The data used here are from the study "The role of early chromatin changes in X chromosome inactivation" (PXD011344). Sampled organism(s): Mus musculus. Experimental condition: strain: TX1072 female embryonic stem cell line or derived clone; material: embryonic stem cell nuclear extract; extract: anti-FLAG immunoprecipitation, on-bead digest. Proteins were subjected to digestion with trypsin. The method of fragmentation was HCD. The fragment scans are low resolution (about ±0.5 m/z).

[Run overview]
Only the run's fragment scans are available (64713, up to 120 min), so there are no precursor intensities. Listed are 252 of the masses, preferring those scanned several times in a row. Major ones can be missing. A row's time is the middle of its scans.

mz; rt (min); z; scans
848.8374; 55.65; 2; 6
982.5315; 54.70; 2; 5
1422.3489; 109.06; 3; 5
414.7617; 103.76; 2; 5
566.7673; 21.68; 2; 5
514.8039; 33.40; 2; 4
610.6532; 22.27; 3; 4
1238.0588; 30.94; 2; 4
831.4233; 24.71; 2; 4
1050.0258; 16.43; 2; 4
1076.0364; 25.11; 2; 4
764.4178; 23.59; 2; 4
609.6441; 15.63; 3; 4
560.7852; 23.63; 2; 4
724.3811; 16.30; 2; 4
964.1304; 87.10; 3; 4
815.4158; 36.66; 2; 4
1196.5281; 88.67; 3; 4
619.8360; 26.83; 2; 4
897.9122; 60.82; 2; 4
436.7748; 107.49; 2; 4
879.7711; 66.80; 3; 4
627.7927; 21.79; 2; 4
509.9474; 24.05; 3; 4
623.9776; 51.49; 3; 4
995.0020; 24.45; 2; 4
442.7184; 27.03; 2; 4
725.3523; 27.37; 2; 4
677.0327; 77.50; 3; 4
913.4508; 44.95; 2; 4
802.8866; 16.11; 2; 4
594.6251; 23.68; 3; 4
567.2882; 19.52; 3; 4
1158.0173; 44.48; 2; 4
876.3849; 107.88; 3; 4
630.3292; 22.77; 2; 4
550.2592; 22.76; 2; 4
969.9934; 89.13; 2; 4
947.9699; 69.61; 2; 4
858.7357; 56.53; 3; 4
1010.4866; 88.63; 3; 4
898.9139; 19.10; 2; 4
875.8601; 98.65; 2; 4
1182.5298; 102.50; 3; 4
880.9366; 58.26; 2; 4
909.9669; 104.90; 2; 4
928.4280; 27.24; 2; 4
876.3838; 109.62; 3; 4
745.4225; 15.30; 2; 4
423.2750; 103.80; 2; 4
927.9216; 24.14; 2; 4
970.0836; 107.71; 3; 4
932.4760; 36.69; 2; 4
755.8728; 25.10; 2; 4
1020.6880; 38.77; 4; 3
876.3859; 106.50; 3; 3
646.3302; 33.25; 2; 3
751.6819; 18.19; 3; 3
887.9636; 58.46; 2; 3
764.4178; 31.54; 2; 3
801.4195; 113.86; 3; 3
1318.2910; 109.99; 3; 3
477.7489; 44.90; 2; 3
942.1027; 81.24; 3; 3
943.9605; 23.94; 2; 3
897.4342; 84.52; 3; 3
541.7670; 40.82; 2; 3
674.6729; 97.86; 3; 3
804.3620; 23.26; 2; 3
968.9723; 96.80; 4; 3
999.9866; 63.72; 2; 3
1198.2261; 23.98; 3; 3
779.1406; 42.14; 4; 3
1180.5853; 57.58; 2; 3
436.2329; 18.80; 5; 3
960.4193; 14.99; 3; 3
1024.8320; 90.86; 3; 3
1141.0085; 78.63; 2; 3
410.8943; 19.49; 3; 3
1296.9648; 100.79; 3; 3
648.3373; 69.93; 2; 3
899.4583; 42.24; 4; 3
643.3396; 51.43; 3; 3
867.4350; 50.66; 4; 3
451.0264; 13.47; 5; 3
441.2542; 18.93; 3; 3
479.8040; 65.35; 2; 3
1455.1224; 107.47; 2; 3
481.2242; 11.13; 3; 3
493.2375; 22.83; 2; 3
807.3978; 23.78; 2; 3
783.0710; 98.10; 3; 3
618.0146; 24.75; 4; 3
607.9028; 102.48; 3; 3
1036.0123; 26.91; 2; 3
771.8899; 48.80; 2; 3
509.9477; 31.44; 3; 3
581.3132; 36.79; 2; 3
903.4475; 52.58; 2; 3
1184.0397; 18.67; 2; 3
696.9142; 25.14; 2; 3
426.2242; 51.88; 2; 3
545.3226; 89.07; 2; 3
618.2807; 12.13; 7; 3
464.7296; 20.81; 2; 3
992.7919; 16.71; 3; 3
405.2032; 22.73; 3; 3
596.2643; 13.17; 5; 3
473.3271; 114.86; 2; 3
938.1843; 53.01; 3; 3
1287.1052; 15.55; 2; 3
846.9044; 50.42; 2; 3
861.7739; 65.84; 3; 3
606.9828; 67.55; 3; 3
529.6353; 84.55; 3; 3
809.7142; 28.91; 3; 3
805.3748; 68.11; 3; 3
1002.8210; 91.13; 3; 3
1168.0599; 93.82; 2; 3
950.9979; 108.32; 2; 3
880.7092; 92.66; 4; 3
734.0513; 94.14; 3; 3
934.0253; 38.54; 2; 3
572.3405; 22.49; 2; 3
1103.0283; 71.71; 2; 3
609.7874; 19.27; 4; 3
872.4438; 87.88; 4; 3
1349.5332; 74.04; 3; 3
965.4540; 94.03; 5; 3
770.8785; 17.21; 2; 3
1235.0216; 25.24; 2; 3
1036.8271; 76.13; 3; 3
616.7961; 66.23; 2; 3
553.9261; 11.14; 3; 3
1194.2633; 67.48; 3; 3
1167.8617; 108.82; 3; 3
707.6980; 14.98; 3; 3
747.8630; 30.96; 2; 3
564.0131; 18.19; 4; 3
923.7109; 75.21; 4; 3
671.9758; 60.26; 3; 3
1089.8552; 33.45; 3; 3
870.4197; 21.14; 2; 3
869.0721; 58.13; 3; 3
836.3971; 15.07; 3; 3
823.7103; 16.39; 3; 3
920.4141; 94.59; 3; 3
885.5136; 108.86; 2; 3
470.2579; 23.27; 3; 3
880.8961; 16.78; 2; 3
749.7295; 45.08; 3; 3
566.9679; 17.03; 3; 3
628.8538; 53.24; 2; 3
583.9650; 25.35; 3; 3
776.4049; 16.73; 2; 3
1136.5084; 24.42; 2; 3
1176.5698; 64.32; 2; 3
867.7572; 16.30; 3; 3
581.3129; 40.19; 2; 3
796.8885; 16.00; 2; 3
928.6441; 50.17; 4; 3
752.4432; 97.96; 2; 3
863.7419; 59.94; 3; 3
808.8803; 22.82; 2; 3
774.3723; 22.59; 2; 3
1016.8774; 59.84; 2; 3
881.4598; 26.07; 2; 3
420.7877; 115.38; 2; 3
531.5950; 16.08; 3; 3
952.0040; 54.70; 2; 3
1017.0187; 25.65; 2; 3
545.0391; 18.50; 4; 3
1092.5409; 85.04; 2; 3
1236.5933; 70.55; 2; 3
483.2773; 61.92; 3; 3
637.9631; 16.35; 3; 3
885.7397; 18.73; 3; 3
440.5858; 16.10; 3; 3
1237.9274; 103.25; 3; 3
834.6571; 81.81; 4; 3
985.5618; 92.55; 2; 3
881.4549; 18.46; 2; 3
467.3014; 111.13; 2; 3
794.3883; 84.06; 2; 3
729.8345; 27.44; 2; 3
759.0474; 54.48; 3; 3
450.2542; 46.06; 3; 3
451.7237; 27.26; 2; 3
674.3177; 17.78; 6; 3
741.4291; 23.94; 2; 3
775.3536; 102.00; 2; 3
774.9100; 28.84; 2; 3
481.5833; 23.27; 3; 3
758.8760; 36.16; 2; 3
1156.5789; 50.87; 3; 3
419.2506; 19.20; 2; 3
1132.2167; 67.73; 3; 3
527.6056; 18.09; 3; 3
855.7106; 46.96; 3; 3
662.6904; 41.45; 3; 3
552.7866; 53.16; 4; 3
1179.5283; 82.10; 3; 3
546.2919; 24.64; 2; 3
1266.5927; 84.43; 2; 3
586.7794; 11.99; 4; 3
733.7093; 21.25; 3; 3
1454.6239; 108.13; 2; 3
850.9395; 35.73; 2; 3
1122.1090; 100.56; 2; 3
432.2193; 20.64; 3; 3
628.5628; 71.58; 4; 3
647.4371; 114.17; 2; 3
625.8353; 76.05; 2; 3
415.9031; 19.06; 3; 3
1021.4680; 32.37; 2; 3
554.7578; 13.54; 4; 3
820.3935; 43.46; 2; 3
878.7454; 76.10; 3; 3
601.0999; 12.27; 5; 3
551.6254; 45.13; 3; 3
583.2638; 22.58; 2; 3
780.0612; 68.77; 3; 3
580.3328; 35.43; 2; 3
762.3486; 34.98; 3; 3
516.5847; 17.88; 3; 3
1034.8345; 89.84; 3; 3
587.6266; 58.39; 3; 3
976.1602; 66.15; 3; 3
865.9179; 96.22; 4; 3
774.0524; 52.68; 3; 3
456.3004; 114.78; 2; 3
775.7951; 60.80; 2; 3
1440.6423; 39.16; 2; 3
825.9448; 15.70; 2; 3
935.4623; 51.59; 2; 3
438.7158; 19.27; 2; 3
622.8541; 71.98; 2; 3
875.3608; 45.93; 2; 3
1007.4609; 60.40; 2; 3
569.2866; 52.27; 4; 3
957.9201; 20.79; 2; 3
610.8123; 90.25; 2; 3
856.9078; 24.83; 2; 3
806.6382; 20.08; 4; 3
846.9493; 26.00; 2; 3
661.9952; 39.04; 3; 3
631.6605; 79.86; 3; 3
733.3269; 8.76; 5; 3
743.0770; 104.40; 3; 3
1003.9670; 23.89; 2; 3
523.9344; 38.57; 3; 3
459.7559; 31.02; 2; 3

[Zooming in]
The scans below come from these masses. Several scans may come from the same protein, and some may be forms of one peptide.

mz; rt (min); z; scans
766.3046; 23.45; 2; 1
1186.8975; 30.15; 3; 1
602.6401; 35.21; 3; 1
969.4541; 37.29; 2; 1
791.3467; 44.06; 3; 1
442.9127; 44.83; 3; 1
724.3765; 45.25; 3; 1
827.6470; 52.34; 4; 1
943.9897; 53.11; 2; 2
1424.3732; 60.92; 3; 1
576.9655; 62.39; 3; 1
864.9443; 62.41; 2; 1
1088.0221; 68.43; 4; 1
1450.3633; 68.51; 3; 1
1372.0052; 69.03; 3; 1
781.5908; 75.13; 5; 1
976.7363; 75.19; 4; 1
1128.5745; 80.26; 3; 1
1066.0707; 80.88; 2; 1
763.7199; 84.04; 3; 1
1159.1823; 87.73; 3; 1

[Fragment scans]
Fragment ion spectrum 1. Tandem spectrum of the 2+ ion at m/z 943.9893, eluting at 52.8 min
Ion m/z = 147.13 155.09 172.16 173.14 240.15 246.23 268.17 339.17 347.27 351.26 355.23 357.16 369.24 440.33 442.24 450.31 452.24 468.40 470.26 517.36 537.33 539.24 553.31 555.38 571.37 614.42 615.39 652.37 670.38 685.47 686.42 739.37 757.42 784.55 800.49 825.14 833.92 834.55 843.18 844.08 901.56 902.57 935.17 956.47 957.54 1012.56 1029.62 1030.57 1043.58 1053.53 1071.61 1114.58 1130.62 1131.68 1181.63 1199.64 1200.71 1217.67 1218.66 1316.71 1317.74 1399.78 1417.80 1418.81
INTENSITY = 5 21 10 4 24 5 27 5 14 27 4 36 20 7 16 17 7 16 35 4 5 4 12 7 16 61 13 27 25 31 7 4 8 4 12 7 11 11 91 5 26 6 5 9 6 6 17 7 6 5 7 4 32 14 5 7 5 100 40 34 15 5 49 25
Annotated peaks:
147.13 → y1
246.23 → y2
347.27 → y3
517.36 → y5
614.42 → y6
685.47 → y7
800.49 → y8
901.56 → y9
1029.62 → y10
1130.62 → y11
1217.67 → y12
1316.71 → y13
1417.80 → y14
843.18 → y17 2+
357.16 → b4
470.26 → b5
571.37 → b6
670.38 → b7
757.42 → b8
1012.56 → y10-NH3
1199.64 → y12-H2O
339.17 → b4-H2O
452.24 → b5-H2O
553.31 → b6-H2O
652.37 → b7-H2O
739.37 → b8-H2O
935.17 → p-H2O 2+
615.39 → y6 isotope
686.42 → y7 isotope
902.57 → y9 isotope
1030.57 → y10 isotope
1131.68 → y11 isotope
1218.66 → y12 isotope
1317.74 → y13 isotope
1418.81 → y14 isotope
Matches:
- SDPGITVSTQTDAPGLTVK (very strong)
From: MORC family CW-type zinc finger protein 3 (Morc3, F7BJB9)

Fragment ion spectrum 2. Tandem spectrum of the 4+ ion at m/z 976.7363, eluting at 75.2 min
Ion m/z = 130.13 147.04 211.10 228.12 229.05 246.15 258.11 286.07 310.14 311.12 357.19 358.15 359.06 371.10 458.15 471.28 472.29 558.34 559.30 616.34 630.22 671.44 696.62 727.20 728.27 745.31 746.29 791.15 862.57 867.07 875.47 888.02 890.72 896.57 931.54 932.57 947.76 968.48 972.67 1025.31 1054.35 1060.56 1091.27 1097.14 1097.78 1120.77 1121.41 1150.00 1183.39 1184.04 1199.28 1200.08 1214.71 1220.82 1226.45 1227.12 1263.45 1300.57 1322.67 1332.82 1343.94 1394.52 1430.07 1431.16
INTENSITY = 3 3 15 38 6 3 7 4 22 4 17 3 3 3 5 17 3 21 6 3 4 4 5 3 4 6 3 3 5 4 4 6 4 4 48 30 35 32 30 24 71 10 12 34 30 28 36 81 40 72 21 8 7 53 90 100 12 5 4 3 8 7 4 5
Annotated peaks:
147.04 → y1
310.14 → y2
1054.35 → y8
1343.94 → y22 2+
1025.31 → y26 3+
1120.77 → y29 3+
1150.00 → y30 3+
1183.39 → y31 3+
1226.45 → y32 3+
228.12 → b2
357.19 → b3
458.15 → b4
616.34 → b6
745.31 → b7
931.54 → b9
1199.28 → b32 3+
130.13 → y1-NH3
211.10 → b2-NH3
728.27 → b7-NH3
1091.27 → y28-H2O 3+ or y28-NH3 3+
358.15 → b3 isotope
746.29 → b7 isotope
932.57 → b9 isotope
Matches:
- VQETSAESVDATSHQLQELRSELLVVTQERDDYK (strong)
From: MORC family CW-type zinc finger protein 3 (Morc3, F7BJB9)

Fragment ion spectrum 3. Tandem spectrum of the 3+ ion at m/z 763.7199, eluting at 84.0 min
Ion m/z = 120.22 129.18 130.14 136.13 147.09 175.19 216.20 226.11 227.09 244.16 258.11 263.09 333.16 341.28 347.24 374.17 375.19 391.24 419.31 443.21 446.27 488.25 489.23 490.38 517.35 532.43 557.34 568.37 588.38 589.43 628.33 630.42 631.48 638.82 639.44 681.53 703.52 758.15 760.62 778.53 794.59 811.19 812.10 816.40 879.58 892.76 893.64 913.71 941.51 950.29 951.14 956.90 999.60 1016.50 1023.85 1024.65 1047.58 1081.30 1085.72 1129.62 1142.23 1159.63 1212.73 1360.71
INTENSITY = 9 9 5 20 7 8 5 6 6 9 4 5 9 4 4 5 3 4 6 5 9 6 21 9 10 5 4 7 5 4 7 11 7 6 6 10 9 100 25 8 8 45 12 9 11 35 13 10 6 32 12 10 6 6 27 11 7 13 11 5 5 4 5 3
Annotated peaks:
147.09 → y1
333.16 → y3
446.27 → y4
517.35 → y5
630.42 → y6
557.34 → y10 2+
638.82 → y11 2+
703.52 → y12 2+
760.62 → y13 2+
811.19 → y14 2+
892.76 → y15 2+
950.29 → y16 2+
1023.85 → y17 2+
1081.30 → y18 2+
244.16 → b2
391.24 → b3
129.18 → y1-H2O
258.11 → y2-H2O
226.11 → b2-H2O
374.17 → b3-NH3
488.25 → b4-H2O
489.23 → b4-NH3
913.71 → b15-H2O 2+
216.20 → a2
758.15 → p-H2O 3+
120.22 → Imm-F
136.13 → Imm-Y
490.38 → b4-NH3 isotope
Matches:
- QDFDYTNEYRLTILALGEK (very strong)
From: MORC family CW-type zinc finger protein 3 (Morc3, F7BJB9)

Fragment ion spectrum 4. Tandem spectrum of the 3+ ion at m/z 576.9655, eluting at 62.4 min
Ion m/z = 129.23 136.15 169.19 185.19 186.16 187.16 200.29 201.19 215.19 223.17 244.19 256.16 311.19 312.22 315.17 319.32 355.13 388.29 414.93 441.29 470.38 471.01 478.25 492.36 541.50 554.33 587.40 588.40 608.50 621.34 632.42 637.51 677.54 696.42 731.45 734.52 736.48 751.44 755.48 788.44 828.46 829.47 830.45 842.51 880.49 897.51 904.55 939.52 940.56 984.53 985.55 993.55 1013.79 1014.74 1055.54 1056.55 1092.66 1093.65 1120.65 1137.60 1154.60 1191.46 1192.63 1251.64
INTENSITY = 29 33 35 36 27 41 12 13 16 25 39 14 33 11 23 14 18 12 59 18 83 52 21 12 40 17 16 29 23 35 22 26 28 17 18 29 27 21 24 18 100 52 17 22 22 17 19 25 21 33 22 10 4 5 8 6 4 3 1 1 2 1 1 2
Annotated peaks:
388.29 → y3
632.42 → y5
731.45 → y6
828.46 → y7
414.93 → y7 2+
471.01 → y8 2+
1055.54 → y9
1154.60 → y10
1251.64 → y11
315.17 → b3
478.25 → b4
788.44 → b7
136.15 → Imm-Y
829.47 → y7 isotope
1056.55 → y9 isotope
Matches:
- NAEYPVNLPVEDIQK (very strong)
From: MORC family CW-type zinc finger protein 3 (Morc3, F7BJB9)

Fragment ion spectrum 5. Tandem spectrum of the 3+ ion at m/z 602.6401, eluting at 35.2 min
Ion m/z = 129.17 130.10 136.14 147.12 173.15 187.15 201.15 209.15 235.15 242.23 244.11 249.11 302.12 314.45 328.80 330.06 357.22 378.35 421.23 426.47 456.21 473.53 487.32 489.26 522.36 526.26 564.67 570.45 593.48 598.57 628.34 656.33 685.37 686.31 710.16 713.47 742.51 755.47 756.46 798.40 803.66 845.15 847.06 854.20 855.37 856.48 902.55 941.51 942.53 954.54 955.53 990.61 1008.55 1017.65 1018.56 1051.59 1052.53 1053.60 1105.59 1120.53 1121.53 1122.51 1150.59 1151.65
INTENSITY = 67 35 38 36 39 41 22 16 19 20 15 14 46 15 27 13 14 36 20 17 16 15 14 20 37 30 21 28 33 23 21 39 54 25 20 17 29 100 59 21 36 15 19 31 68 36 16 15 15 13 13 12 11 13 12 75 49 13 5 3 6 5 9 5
Annotated peaks:
147.12 → y1
522.36 → y5
685.37 → y6
798.40 → y7
855.37 → y8
954.54 → y9
1051.59 → y10
526.26 → y10 2+
1150.59 → y11
803.66 → y15 2+
854.20 → y16 2+
201.15 → b2
656.33 → b6
328.80 → b6 2+
755.47 → b7
378.35 → b7 2+
1008.55 → b10
1121.53 → b11
129.17 → y1-H2O
845.15 → y16-H2O 2+
173.15 → a2
628.34 → a6
136.14 → Imm-Y
686.31 → y6 isotope
756.46 → b7 isotope
856.48 → y8 isotope
1052.53 → y10 isotope
1122.51 → b11 isotope
1151.65 → y11 isotope
Matches:
- VTM[+15.9949]NGHVPVGLYGNGFK (very strong)
From: MORC family CW-type zinc finger protein 3 (Morc3, F7BJB9)

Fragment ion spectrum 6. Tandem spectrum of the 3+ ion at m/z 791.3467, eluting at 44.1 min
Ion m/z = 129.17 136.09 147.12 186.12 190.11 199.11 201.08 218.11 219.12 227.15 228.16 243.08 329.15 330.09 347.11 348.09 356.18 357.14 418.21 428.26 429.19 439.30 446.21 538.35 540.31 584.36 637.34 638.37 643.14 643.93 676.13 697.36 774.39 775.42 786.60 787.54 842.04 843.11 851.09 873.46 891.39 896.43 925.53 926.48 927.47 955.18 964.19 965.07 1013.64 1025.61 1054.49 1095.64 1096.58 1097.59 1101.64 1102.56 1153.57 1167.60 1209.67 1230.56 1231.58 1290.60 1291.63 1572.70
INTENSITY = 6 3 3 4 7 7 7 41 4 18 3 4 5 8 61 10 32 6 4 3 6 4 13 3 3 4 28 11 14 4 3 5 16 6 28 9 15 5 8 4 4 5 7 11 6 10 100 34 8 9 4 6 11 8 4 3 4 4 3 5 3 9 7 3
Annotated peaks:
147.12 → y1
439.30 → y3
540.31 → y4
637.34 → y5
774.39 → y6
873.46 → y7
1101.64 → y9
1230.56 → y10
786.60 → y13 2+
851.09 → y14 2+
964.19 → y16 2+
643.14 → y16 3+
1013.64 → y17 2+
218.11 → b2
347.11 → b3
446.21 → b4
129.17 → y1-H2O
842.04 → y14-H2O 2+
955.18 → y16-H2O 2+
201.08 → b2-NH3
329.15 → b3-H2O
330.09 → b3-NH3
429.19 → b4-NH3
190.11 → a2
418.21 → a4
136.09 → Imm-Y
638.37 → y5 isotope
775.42 → y6 isotope
1102.56 → y9 isotope
1231.58 → y10 isotope
Matches:
- NCEVPEEPEDEDLVHPTYEK (very strong)
From: MORC family CW-type zinc finger protein 3 (Morc3, F7BJB9)

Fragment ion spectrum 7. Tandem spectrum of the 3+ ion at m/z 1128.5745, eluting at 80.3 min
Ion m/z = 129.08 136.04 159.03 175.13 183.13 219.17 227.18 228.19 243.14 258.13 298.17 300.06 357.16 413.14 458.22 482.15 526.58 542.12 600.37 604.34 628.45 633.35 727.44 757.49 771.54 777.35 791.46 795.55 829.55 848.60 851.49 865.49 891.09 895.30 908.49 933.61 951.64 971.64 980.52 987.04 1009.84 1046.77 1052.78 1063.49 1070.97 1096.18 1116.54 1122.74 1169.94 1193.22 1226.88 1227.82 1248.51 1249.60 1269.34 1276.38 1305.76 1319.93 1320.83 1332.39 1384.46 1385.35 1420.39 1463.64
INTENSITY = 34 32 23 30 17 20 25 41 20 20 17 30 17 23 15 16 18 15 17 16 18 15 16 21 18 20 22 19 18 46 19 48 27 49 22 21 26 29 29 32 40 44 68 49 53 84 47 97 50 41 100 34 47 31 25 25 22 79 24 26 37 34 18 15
Against scan 2, this peptide measures about 520.21 Da lighter. Shared peaks include that scan's b2, b3 and b4. Shifted by that mass, divided by the ion's charge: that scan's y31 3+ to 1009.84 (y27 3+ here).
Annotated peaks:
175.13 → y1
633.35 → y5
971.64 → y16 2+
1169.94 → y20 2+
1226.88 → y21 2+
1319.93 → y23 2+
1384.46 → y24 2+
1420.39 → y25 2+
1463.64 → y26 2+
1009.84 → y27 3+
228.19 → b2
357.16 → b3
458.22 → b4
1305.76 → b13
1070.97 → b29 3+
727.44 → b7-H2O
777.35 → b15-NH3 2+ or b15-H2O 2+
1122.74 → p-H2O 3+
Matches:
- VQETSAESVDATSHQLQELRSELLVVTQ[+0.9840]ER (moderate)
- VQETSAESVDATSHQLQELRSELLVVTQER selected as M+1 (very weak)
- VQETSAESVDATSHQLQ[+0.9840]ELRSELLVVTQER (very weak)
- VQETSAESVDATSHQ[+0.9840]LQELRSELLVVTQER (very weak)
The 1 Da shift has two readings: isotope or deamidation.
From: MORC family CW-type zinc finger protein 3 (Morc3, F7BJB9)

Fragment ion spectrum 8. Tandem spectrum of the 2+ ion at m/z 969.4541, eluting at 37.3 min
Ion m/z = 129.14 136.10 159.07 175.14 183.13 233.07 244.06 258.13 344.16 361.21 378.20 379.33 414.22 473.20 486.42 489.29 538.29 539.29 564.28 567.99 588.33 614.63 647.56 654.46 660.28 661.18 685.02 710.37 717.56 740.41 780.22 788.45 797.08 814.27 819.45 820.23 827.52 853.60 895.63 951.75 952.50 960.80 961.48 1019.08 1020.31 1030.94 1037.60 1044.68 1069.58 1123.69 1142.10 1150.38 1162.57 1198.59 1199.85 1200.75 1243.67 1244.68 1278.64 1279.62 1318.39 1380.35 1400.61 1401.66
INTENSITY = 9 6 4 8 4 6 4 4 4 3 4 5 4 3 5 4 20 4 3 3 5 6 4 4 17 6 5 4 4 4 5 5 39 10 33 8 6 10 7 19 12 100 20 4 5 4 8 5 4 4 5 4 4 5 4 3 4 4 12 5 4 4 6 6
Annotated peaks:
175.14 → y1
538.29 → y4
740.41 → y6
1037.60 → y9
1278.64 → y11
258.13 → b2
414.22 → b3
660.28 → b5
788.45 → b6
1069.58 → b9
1198.59 → b10
1400.61 → b12
960.80 → p-H2O 2+
136.10 → Imm-Y
539.29 → y4 isotope
661.18 → b5 isotope
1279.62 → y11 isotope
1401.66 → b12 isotope
Matches:
- QERMDQIAPESDYSLR (very strong)
From: MORC family CW-type zinc finger protein 3 (Morc3, F7BJB9)

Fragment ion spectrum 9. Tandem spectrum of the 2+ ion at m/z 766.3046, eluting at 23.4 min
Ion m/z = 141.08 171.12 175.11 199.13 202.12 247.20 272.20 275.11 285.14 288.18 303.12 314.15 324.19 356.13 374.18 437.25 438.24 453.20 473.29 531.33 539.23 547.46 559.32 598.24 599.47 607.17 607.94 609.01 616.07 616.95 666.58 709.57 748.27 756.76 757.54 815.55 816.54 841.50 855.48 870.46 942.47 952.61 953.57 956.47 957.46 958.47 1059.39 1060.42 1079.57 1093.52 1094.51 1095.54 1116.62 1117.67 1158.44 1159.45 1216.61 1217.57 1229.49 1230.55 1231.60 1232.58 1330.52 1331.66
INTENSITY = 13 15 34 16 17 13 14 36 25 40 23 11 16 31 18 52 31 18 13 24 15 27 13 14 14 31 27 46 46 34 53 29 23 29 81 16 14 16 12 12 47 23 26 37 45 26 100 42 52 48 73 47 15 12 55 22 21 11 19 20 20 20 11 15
Annotated peaks: none made
Matches: no reliable match

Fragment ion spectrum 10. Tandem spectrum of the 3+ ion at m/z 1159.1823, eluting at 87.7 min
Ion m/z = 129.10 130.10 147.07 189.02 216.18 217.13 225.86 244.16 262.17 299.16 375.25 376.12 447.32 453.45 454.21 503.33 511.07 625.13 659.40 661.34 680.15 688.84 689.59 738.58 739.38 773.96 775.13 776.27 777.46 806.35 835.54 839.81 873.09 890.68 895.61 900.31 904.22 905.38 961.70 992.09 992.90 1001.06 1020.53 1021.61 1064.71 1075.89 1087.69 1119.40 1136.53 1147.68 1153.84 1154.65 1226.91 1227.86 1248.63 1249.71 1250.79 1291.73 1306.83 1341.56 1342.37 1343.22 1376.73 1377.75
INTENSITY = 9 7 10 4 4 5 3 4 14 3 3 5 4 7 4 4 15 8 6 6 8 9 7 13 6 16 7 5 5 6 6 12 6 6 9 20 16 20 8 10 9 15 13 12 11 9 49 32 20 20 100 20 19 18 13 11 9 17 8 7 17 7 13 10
Annotated peaks: none made
Matches: no peptide assigned

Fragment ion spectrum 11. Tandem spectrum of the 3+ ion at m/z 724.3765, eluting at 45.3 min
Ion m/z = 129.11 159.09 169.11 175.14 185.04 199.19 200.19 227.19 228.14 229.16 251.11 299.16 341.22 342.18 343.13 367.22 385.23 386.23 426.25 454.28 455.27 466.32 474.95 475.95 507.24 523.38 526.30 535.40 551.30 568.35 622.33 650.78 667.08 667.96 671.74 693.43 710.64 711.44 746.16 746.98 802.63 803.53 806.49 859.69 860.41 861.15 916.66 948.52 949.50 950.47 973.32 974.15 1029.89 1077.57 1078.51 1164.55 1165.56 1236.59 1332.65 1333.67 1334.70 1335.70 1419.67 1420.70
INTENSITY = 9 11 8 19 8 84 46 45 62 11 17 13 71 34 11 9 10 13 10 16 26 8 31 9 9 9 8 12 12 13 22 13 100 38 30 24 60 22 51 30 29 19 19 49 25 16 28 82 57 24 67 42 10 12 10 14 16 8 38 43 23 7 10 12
Annotated peaks:
175.14 → y1
948.52 → y8
474.95 → y8 2+
1077.57 → y9
1164.55 → y10
1332.65 → y12
667.08 → y12 2+
1419.67 → y13
710.64 → y13 2+
746.16 → y14 2+
802.63 → y15 2+
535.40 → y15 3+
859.69 → y16 2+
973.32 → y18 2+
1029.89 → y19 2+
227.19 → b2
341.22 → b3
454.28 → b4
568.35 → b5
551.30 → b5-NH3
860.41 → b17-H2O 2+
199.19 → a2
426.25 → y7 2+ or a4
949.50 → y8 isotope
1078.51 → y9 isotope
Matches:
- IINLNLASPASEPENSSMKR (very strong)
From: MORC family CW-type zinc finger protein 3 (Morc3, F7BJB9)

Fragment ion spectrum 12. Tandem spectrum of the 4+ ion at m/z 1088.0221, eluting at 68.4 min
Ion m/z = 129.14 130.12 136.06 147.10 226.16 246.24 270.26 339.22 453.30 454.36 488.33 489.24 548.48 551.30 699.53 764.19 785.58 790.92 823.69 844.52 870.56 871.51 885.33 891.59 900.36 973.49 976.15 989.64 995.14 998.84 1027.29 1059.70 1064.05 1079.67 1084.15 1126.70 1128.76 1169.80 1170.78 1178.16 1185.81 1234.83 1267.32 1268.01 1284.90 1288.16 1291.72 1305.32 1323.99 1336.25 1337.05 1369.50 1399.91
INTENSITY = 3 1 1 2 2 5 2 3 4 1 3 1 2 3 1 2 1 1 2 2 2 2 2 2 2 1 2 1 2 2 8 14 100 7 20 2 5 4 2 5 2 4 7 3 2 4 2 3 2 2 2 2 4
Annotated peaks: none made
Matches: unidentified

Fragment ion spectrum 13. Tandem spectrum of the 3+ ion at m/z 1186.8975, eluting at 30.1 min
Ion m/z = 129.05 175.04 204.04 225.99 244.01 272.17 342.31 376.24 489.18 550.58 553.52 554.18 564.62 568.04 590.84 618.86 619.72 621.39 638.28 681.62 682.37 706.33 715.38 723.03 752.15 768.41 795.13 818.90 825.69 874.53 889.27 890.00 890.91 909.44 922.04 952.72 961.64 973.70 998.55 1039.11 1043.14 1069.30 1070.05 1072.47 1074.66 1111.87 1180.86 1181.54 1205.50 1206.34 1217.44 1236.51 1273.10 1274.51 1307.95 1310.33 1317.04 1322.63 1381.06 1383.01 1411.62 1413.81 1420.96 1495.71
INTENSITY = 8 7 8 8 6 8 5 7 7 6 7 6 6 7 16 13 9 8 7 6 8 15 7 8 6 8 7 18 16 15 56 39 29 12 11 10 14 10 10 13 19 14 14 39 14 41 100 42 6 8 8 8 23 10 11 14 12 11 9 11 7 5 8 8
Annotated peaks:
175.04 → y1
638.28 → y6
1411.62 → y14
706.33 → y14 2+
818.90 → y16 2+
1069.30 → y21 2+
1273.10 → y25 2+
1043.14 → y30 3+
768.41 → b14 2+
874.53 → b16 2+
961.64 → b18 2+
244.01 → y2-H2O
621.39 → y6-NH3
952.72 → b18-H2O 2+
1180.86 → p-H2O 3+
Matches:
- SEQSHTEQSGIHVDLVSSPKPCVQASSTSTSTSR selected as M+1 (weak)
From: MORC family CW-type zinc finger protein 3 (Morc3, F7BJB9), if the peptide is right

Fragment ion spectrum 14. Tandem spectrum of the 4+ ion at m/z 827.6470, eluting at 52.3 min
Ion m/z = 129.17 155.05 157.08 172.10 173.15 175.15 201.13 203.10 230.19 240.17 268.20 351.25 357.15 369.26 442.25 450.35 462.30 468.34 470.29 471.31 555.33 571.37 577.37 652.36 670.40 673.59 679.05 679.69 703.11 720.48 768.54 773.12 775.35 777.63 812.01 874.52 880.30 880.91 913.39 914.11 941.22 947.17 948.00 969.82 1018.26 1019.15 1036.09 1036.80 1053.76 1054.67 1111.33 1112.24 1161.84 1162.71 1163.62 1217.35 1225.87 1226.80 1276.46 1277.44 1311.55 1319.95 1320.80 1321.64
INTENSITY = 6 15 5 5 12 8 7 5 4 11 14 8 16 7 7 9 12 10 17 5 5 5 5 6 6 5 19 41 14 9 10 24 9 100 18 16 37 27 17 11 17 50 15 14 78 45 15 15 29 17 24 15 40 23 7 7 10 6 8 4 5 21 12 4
Against scan 1, the neutral mass is about 1420.59 Da heavier. The peaks in common include that scan's b4, b5, b6 and b7.
Annotated peaks:
175.15 → y1
462.30 → y4
577.37 → y5
1311.55 → y11
720.48 → y12 2+
941.22 → y16 2+
969.82 → y17 2+
1018.26 → y18 2+
679.05 → y18 3+
1053.76 → y19 2+
703.11 → y19 3+
1111.33 → y20 2+
1161.84 → y21 2+
1225.87 → y22 2+
1276.46 → y23 2+
1319.95 → y24 2+
880.30 → y24 3+
913.39 → y25 3+
947.17 → y26 3+
1036.09 → y29 3+
203.10 → b2
357.15 → b4
470.29 → b5
571.37 → b6
670.40 → b7
157.08 → y1-H2O
652.36 → b7-H2O
442.25 → a5
471.31 → b5 isotope
Matches:
- SDPGITVSTQTDAPGLTVKKEESMEEDMGVR (very strong)
From: MORC family CW-type zinc finger protein 3 (Morc3, F7BJB9)

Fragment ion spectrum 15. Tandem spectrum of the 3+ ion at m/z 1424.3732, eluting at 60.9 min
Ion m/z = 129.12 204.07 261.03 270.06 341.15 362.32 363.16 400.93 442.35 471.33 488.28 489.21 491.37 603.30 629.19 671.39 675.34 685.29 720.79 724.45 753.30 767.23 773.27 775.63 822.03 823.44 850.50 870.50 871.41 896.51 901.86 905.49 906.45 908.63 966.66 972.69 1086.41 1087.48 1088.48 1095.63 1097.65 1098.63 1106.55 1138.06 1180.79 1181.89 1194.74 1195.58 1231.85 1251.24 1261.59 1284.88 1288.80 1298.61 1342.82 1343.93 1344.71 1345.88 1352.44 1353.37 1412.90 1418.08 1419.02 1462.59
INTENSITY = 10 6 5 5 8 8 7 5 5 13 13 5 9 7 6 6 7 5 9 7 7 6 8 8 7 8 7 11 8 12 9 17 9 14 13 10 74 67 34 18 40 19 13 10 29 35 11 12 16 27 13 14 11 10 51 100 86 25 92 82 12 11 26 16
Annotated peaks:
488.28 → y4
603.30 → y5
773.27 → y7
870.50 → y8
1095.63 → y10
1284.88 → y23 2+
270.06 → b2
471.33 → b4
1181.89 → b11
966.66 → b17 2+
1138.06 → b20 2+
1194.74 → b21 2+
1251.24 → b22 2+
685.29 → y6-NH3
129.12 → a1 or y1-H2O
1418.08 → p-H2O 3+
489.21 → y4 isotope
871.41 → y8 isotope
Matches:
- RLSNPPVENSSYKNDDDEDVIILEENSTPKPAVDLEVK selected as M+2 (moderate)
- RLSNPPVENSSYKNDDDEDVIILEEN[+0.9840]STPKPAVDLEVK selected as M+1 (very weak)
The 1 Da shift has two readings: isotope or deamidation.
From: MORC family CW-type zinc finger protein 3 (Morc3, F7BJB9)

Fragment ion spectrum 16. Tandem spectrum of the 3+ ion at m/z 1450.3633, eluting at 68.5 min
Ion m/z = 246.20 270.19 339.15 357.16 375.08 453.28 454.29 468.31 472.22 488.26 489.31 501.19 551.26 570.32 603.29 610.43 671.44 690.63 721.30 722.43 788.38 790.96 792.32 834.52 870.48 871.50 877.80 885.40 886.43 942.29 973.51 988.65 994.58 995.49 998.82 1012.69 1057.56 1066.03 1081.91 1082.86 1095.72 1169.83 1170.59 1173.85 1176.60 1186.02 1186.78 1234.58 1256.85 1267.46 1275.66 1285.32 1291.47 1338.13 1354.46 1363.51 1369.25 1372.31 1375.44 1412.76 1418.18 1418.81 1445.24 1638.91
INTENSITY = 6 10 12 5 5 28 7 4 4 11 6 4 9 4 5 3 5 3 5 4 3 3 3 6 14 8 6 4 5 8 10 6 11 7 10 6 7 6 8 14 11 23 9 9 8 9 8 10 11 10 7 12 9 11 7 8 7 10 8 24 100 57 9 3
Annotated peaks:
246.20 → y2
488.26 → y4
603.29 → y5
870.48 → y8
1095.72 → y10
1169.83 → y21 2+
270.19 → b2
551.26 → b4
973.51 → b8
1234.58 → b21 2+
1291.47 → b22 2+
357.16 → y3-H2O
1275.66 → y23-H2O 2+
339.15 → b3-H3PO4
453.28 → b4-H3PO4
1186.02 → b21-H3PO4 2+
1363.51 → b24-H3PO4 2+
1418.18 → p-H3PO4 3+
454.29 → b4-H3PO4 isotope
871.50 → y8 isotope
Matches:
- RLS[+79.9663]NPPVENSSYKNDDDEDVIILEENSTPKPAVDLEVK (very weak)
- RLSNPPVENSSYKNDDDEDVIILEENST[+79.9663]PKPAVDLEVK (very weak)
- RLSNPPVENS[+79.9663]SYKNDDDEDVIILEENSTPKPAVDLEVK (very weak)
- RLSNPPVENSS[+79.9663]YKNDDDEDVIILEENSTPKPAVDLEVK (very weak)
The site of the modification is ambiguous.
From: MORC family CW-type zinc finger protein 3 (Morc3, F7BJB9), if the peptide is right

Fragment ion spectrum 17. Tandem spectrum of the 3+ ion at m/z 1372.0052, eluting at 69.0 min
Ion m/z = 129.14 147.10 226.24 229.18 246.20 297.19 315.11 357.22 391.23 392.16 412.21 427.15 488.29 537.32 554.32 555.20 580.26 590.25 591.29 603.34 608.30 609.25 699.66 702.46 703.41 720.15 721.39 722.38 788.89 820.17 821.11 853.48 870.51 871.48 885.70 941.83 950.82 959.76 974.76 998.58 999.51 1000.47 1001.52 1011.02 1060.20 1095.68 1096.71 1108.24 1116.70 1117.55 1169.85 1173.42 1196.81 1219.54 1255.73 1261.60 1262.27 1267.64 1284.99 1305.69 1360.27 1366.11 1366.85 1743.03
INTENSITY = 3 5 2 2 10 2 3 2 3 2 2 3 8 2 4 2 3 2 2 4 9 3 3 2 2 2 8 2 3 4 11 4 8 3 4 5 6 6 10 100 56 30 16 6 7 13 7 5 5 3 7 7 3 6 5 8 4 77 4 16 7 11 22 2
Annotated peaks:
147.10 → y1
246.20 → y2
488.29 → y4
603.34 → y5
702.46 → y6
870.51 → y8
998.58 → y9
1095.68 → y10
1196.81 → y11
1169.85 → y21 2+
315.11 → b3
412.21 → b4
608.30 → b6
1060.20 → b19 2+
1116.70 → b20 2+
129.14 → y1-H2O
229.18 → y2-NH3
357.22 → y3-H2O
853.48 → y8-NH3
297.19 → b3-H2O
590.25 → b6-H2O
591.29 → b6-NH3
1366.11 → p-H2O 3+
609.25 → b6 isotope
871.48 → y8 isotope
999.51 → y9 isotope
1096.71 → y10 isotope
Matches:
- LSNPPVENSSYKNDDDEDVIILEENSTPKPAVDLEVK selected as M+1 (very weak)
- LSNPPVENSSYKN[+0.9840]DDDEDVIILEENSTPKPAVDLEVK (very weak)
- LSNPPVEN[+0.9840]SSYKNDDDEDVIILEENSTPKPAVDLEVK (very weak)
- LSNPPVENSSYKNDDDEDVIILEEN[+0.9840]STPKPAVDLEVK (very weak)
From: MORC family CW-type zinc finger protein 3 (Morc3, F7BJB9), if the peptide is right

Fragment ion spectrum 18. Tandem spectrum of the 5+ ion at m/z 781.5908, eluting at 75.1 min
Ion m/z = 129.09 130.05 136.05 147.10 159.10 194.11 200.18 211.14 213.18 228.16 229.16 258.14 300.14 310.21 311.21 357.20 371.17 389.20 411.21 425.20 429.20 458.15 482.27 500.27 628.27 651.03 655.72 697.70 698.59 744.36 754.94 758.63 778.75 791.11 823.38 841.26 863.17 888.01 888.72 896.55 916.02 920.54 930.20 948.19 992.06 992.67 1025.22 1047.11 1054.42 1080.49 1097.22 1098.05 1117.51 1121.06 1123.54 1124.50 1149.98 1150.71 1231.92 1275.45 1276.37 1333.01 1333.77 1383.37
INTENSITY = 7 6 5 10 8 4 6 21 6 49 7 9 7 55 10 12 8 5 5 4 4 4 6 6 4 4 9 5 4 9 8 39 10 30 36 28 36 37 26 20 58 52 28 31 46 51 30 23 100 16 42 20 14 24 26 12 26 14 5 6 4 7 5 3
The same neutral mass as scan 2, in a different charge state and at about the same time. Shared peaks include scan 2's b2, b3, b4, y1, y2, y8, y26 3+ and y30 3+.
Annotated peaks:
147.10 → y1
310.21 → y2
425.20 → y3
213.18 → y3 2+
1054.42 → y8
1047.11 → y17 2+
1231.92 → y20 2+
896.55 → y22 3+
930.20 → y23 3+
992.06 → y25 3+
1025.22 → y26 3+
1149.98 → y30 3+
228.16 → b2
357.20 → b3
458.15 → b4
1117.51 → b11
129.09 → y1-H2O
211.14 → b2-NH3
200.18 → a2
136.05 → Imm-Y
Matches:
- VQETSAESVDATSHQLQELRSELLVVTQERDDYK (strong)
From: MORC family CW-type zinc finger protein 3 (Morc3, F7BJB9)

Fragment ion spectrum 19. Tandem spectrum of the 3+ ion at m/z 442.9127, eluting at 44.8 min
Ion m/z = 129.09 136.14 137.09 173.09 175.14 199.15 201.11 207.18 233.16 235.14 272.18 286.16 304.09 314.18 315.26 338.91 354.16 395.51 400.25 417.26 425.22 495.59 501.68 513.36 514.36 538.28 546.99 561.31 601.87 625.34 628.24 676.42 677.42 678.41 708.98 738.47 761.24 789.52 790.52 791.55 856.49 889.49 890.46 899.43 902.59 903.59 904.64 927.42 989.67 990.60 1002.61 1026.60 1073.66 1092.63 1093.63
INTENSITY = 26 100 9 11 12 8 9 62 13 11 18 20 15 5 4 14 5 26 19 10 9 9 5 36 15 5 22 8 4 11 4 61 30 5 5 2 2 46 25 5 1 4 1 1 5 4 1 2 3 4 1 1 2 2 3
Annotated peaks:
175.14 → y1
272.18 → y2
400.25 → y3
201.11 → y3 2+
513.36 → y4
676.42 → y5
338.91 → y5 2+
789.52 → y6
395.51 → y6 2+
902.59 → y7
989.67 → y8
495.59 → y8 2+
1092.63 → y9
546.99 → y9 2+
628.24 → y10 2+
235.14 → b2
425.22 → b4
538.28 → b5
927.42 → b8
207.18 → a2
136.14 → Imm-Y
514.36 → y4 isotope
677.42 → y5 isotope
790.52 → y6 isotope
Matches:
- AYCSILYLKPR (very strong)
From: MORC family CW-type zinc finger protein 3 (Morc3, F7BJB9)

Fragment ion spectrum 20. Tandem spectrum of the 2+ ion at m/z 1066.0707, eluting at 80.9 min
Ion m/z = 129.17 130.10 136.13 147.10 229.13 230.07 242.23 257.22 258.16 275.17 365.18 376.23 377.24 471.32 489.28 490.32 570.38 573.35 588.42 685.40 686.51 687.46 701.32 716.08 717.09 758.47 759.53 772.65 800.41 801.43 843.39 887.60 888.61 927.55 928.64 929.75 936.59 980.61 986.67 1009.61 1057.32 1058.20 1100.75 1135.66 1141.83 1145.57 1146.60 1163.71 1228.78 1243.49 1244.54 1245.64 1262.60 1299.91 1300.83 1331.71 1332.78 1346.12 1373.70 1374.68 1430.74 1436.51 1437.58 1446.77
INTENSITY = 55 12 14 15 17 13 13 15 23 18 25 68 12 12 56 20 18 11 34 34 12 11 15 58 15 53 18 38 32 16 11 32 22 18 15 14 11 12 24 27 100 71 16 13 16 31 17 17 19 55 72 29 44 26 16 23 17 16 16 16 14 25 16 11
Annotated peaks:
147.10 → y1
275.17 → y2
376.23 → y3
489.28 → y4
588.42 → y5
701.32 → y6
758.47 → y7
887.60 → y8
986.67 → y9
1228.78 → y11
1331.71 → y12
1446.77 → y13
242.23 → b2
570.38 → b6
685.40 → b7
800.41 → b8
1145.57 → b11
573.35 → b11 2+
1244.54 → b12
1373.70 → b13
1430.74 → b14
716.08 → b14 2+
129.17 → y1-H2O
257.22 → y2-H2O
258.16 → y2-NH3
471.32 → y4-H2O
936.59 → y18-H2O 2+
772.65 → b15 2+ or y14-H2O 2+
1057.32 → p-H2O 2+
377.24 → y3 isotope
490.32 → y4 isotope
686.51 → b7 isotope
759.53 → y7 isotope
801.43 → b8 isotope
1146.60 → b11 isotope
1245.64 → b12 isotope
1332.78 → y12 isotope
1374.68 → b13 isotope
Matches:
- KLGGTIDDCELVEGLVLTQK (very strong)
From: T-complex protein 1 subunit delta (Cct4, P80315)

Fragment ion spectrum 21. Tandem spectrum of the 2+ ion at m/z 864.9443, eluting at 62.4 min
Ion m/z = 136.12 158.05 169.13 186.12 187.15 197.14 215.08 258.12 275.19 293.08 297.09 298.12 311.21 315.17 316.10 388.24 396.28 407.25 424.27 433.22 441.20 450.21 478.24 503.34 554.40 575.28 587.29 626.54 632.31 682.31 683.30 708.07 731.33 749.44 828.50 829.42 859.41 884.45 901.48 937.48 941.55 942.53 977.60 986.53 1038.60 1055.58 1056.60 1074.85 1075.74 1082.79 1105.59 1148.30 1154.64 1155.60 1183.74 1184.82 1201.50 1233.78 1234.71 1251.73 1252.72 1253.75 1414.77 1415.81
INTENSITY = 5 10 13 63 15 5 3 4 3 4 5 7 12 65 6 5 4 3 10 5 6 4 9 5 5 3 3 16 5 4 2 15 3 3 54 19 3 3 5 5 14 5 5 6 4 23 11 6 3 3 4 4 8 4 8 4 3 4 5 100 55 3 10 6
The same neutral mass as scan 4, in a different charge state and at about the same time. The peaks in common include that scan's b4, y3, y5, y6, y7, y9, y10 and y11.
Annotated peaks:
275.19 → y2
388.24 → y3
503.34 → y4
632.31 → y5
731.33 → y6
828.50 → y7
941.55 → y8
1055.58 → y9
1154.64 → y10
1251.73 → y11
626.54 → y11 2+
1414.77 → y12
708.07 → y12 2+
186.12 → b2
315.17 → b3
478.24 → b4
575.28 → b5
901.48 → b8
258.12 → y2-NH3
1038.60 → y9-NH3
1233.78 → y11-H2O
1234.71 → y11-NH3
169.13 → b2-NH3
297.09 → b3-H2O
298.12 → b3-NH3
884.45 → b8-NH3
158.05 → a2
450.21 → a4
136.12 → Imm-Y
829.42 → y7 isotope
942.53 → y8 isotope
1056.60 → y9 isotope
1155.60 → y10 isotope
1252.72 → y11 isotope
1415.81 → y12 isotope
Matches:
- NAEYPVNLPVEDIQK (very strong)
From: MORC family CW-type zinc finger protein 3 (Morc3, F7BJB9)

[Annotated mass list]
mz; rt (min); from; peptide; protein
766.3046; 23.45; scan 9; unknown; -
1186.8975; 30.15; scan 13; SEQSHTEQSGIHVDLVSSPKPCVQASSTSTSTSR selected as M+1 (only a guess); Morc3, if the peptide is right
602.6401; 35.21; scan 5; VTM[+15.9949]NGHVPVGLYGNGFK; Morc3
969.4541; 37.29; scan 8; QERMDQIAPESDYSLR; Morc3
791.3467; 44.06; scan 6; NCEVPEEPEDEDLVHPTYEK; Morc3
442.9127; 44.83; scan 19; AYCSILYLKPR; Morc3
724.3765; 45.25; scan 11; IINLNLASPASEPENSSMKR; Morc3
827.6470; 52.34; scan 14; SDPGITVSTQTDAPGLTVKKEESMEEDMGVR; Morc3
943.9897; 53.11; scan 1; SDPGITVSTQTDAPGLTVK; Morc3
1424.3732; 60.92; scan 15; RLSNPPVENSSYKNDDDEDVIILEENSTPKPAVDLEVK selected as M+2 (uncertain); Morc3
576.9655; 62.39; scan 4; NAEYPVNLPVEDIQK; Morc3
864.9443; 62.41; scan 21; NAEYPVNLPVEDIQK; Morc3
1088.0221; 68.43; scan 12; unknown; -
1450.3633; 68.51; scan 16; RLS[+79.9663]NPPVENSSYKNDDDEDVIILEENSTPKPAVDLEVK (only a guess); Morc3, if the peptide is right
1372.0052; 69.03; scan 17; LSNPPVENSSYKNDDDEDVIILEENSTPKPAVDLEVK selected as M+1 (only a guess); Morc3, if the peptide is right
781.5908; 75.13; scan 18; VQETSAESVDATSHQLQELRSELLVVTQERDDYK; Morc3
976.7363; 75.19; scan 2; VQETSAESVDATSHQLQELRSELLVVTQERDDYK; Morc3
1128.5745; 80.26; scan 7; VQETSAESVDATSHQLQELRSELLVVTQ[+0.9840]ER (uncertain); Morc3
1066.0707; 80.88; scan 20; KLGGTIDDCELVEGLVLTQK; Cct4
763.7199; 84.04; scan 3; QDFDYTNEYRLTILALGEK; Morc3
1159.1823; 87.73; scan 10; unknown; -

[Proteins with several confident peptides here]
- Scans 1, 2, 3, 4, 5, 6, 7, 8, 11, 14, 15, 18, 19 and 21: 12 peptides of MORC family CW-type zinc finger protein 3 (Morc3, F7BJB9). These scans cover residues 89-105, 237-263, 359-377, 390-404, 445-464, 527-546, 561-598, 639-669 and 684-717 of its 942 residues. Scans 13, 16 and 17 may belong here too.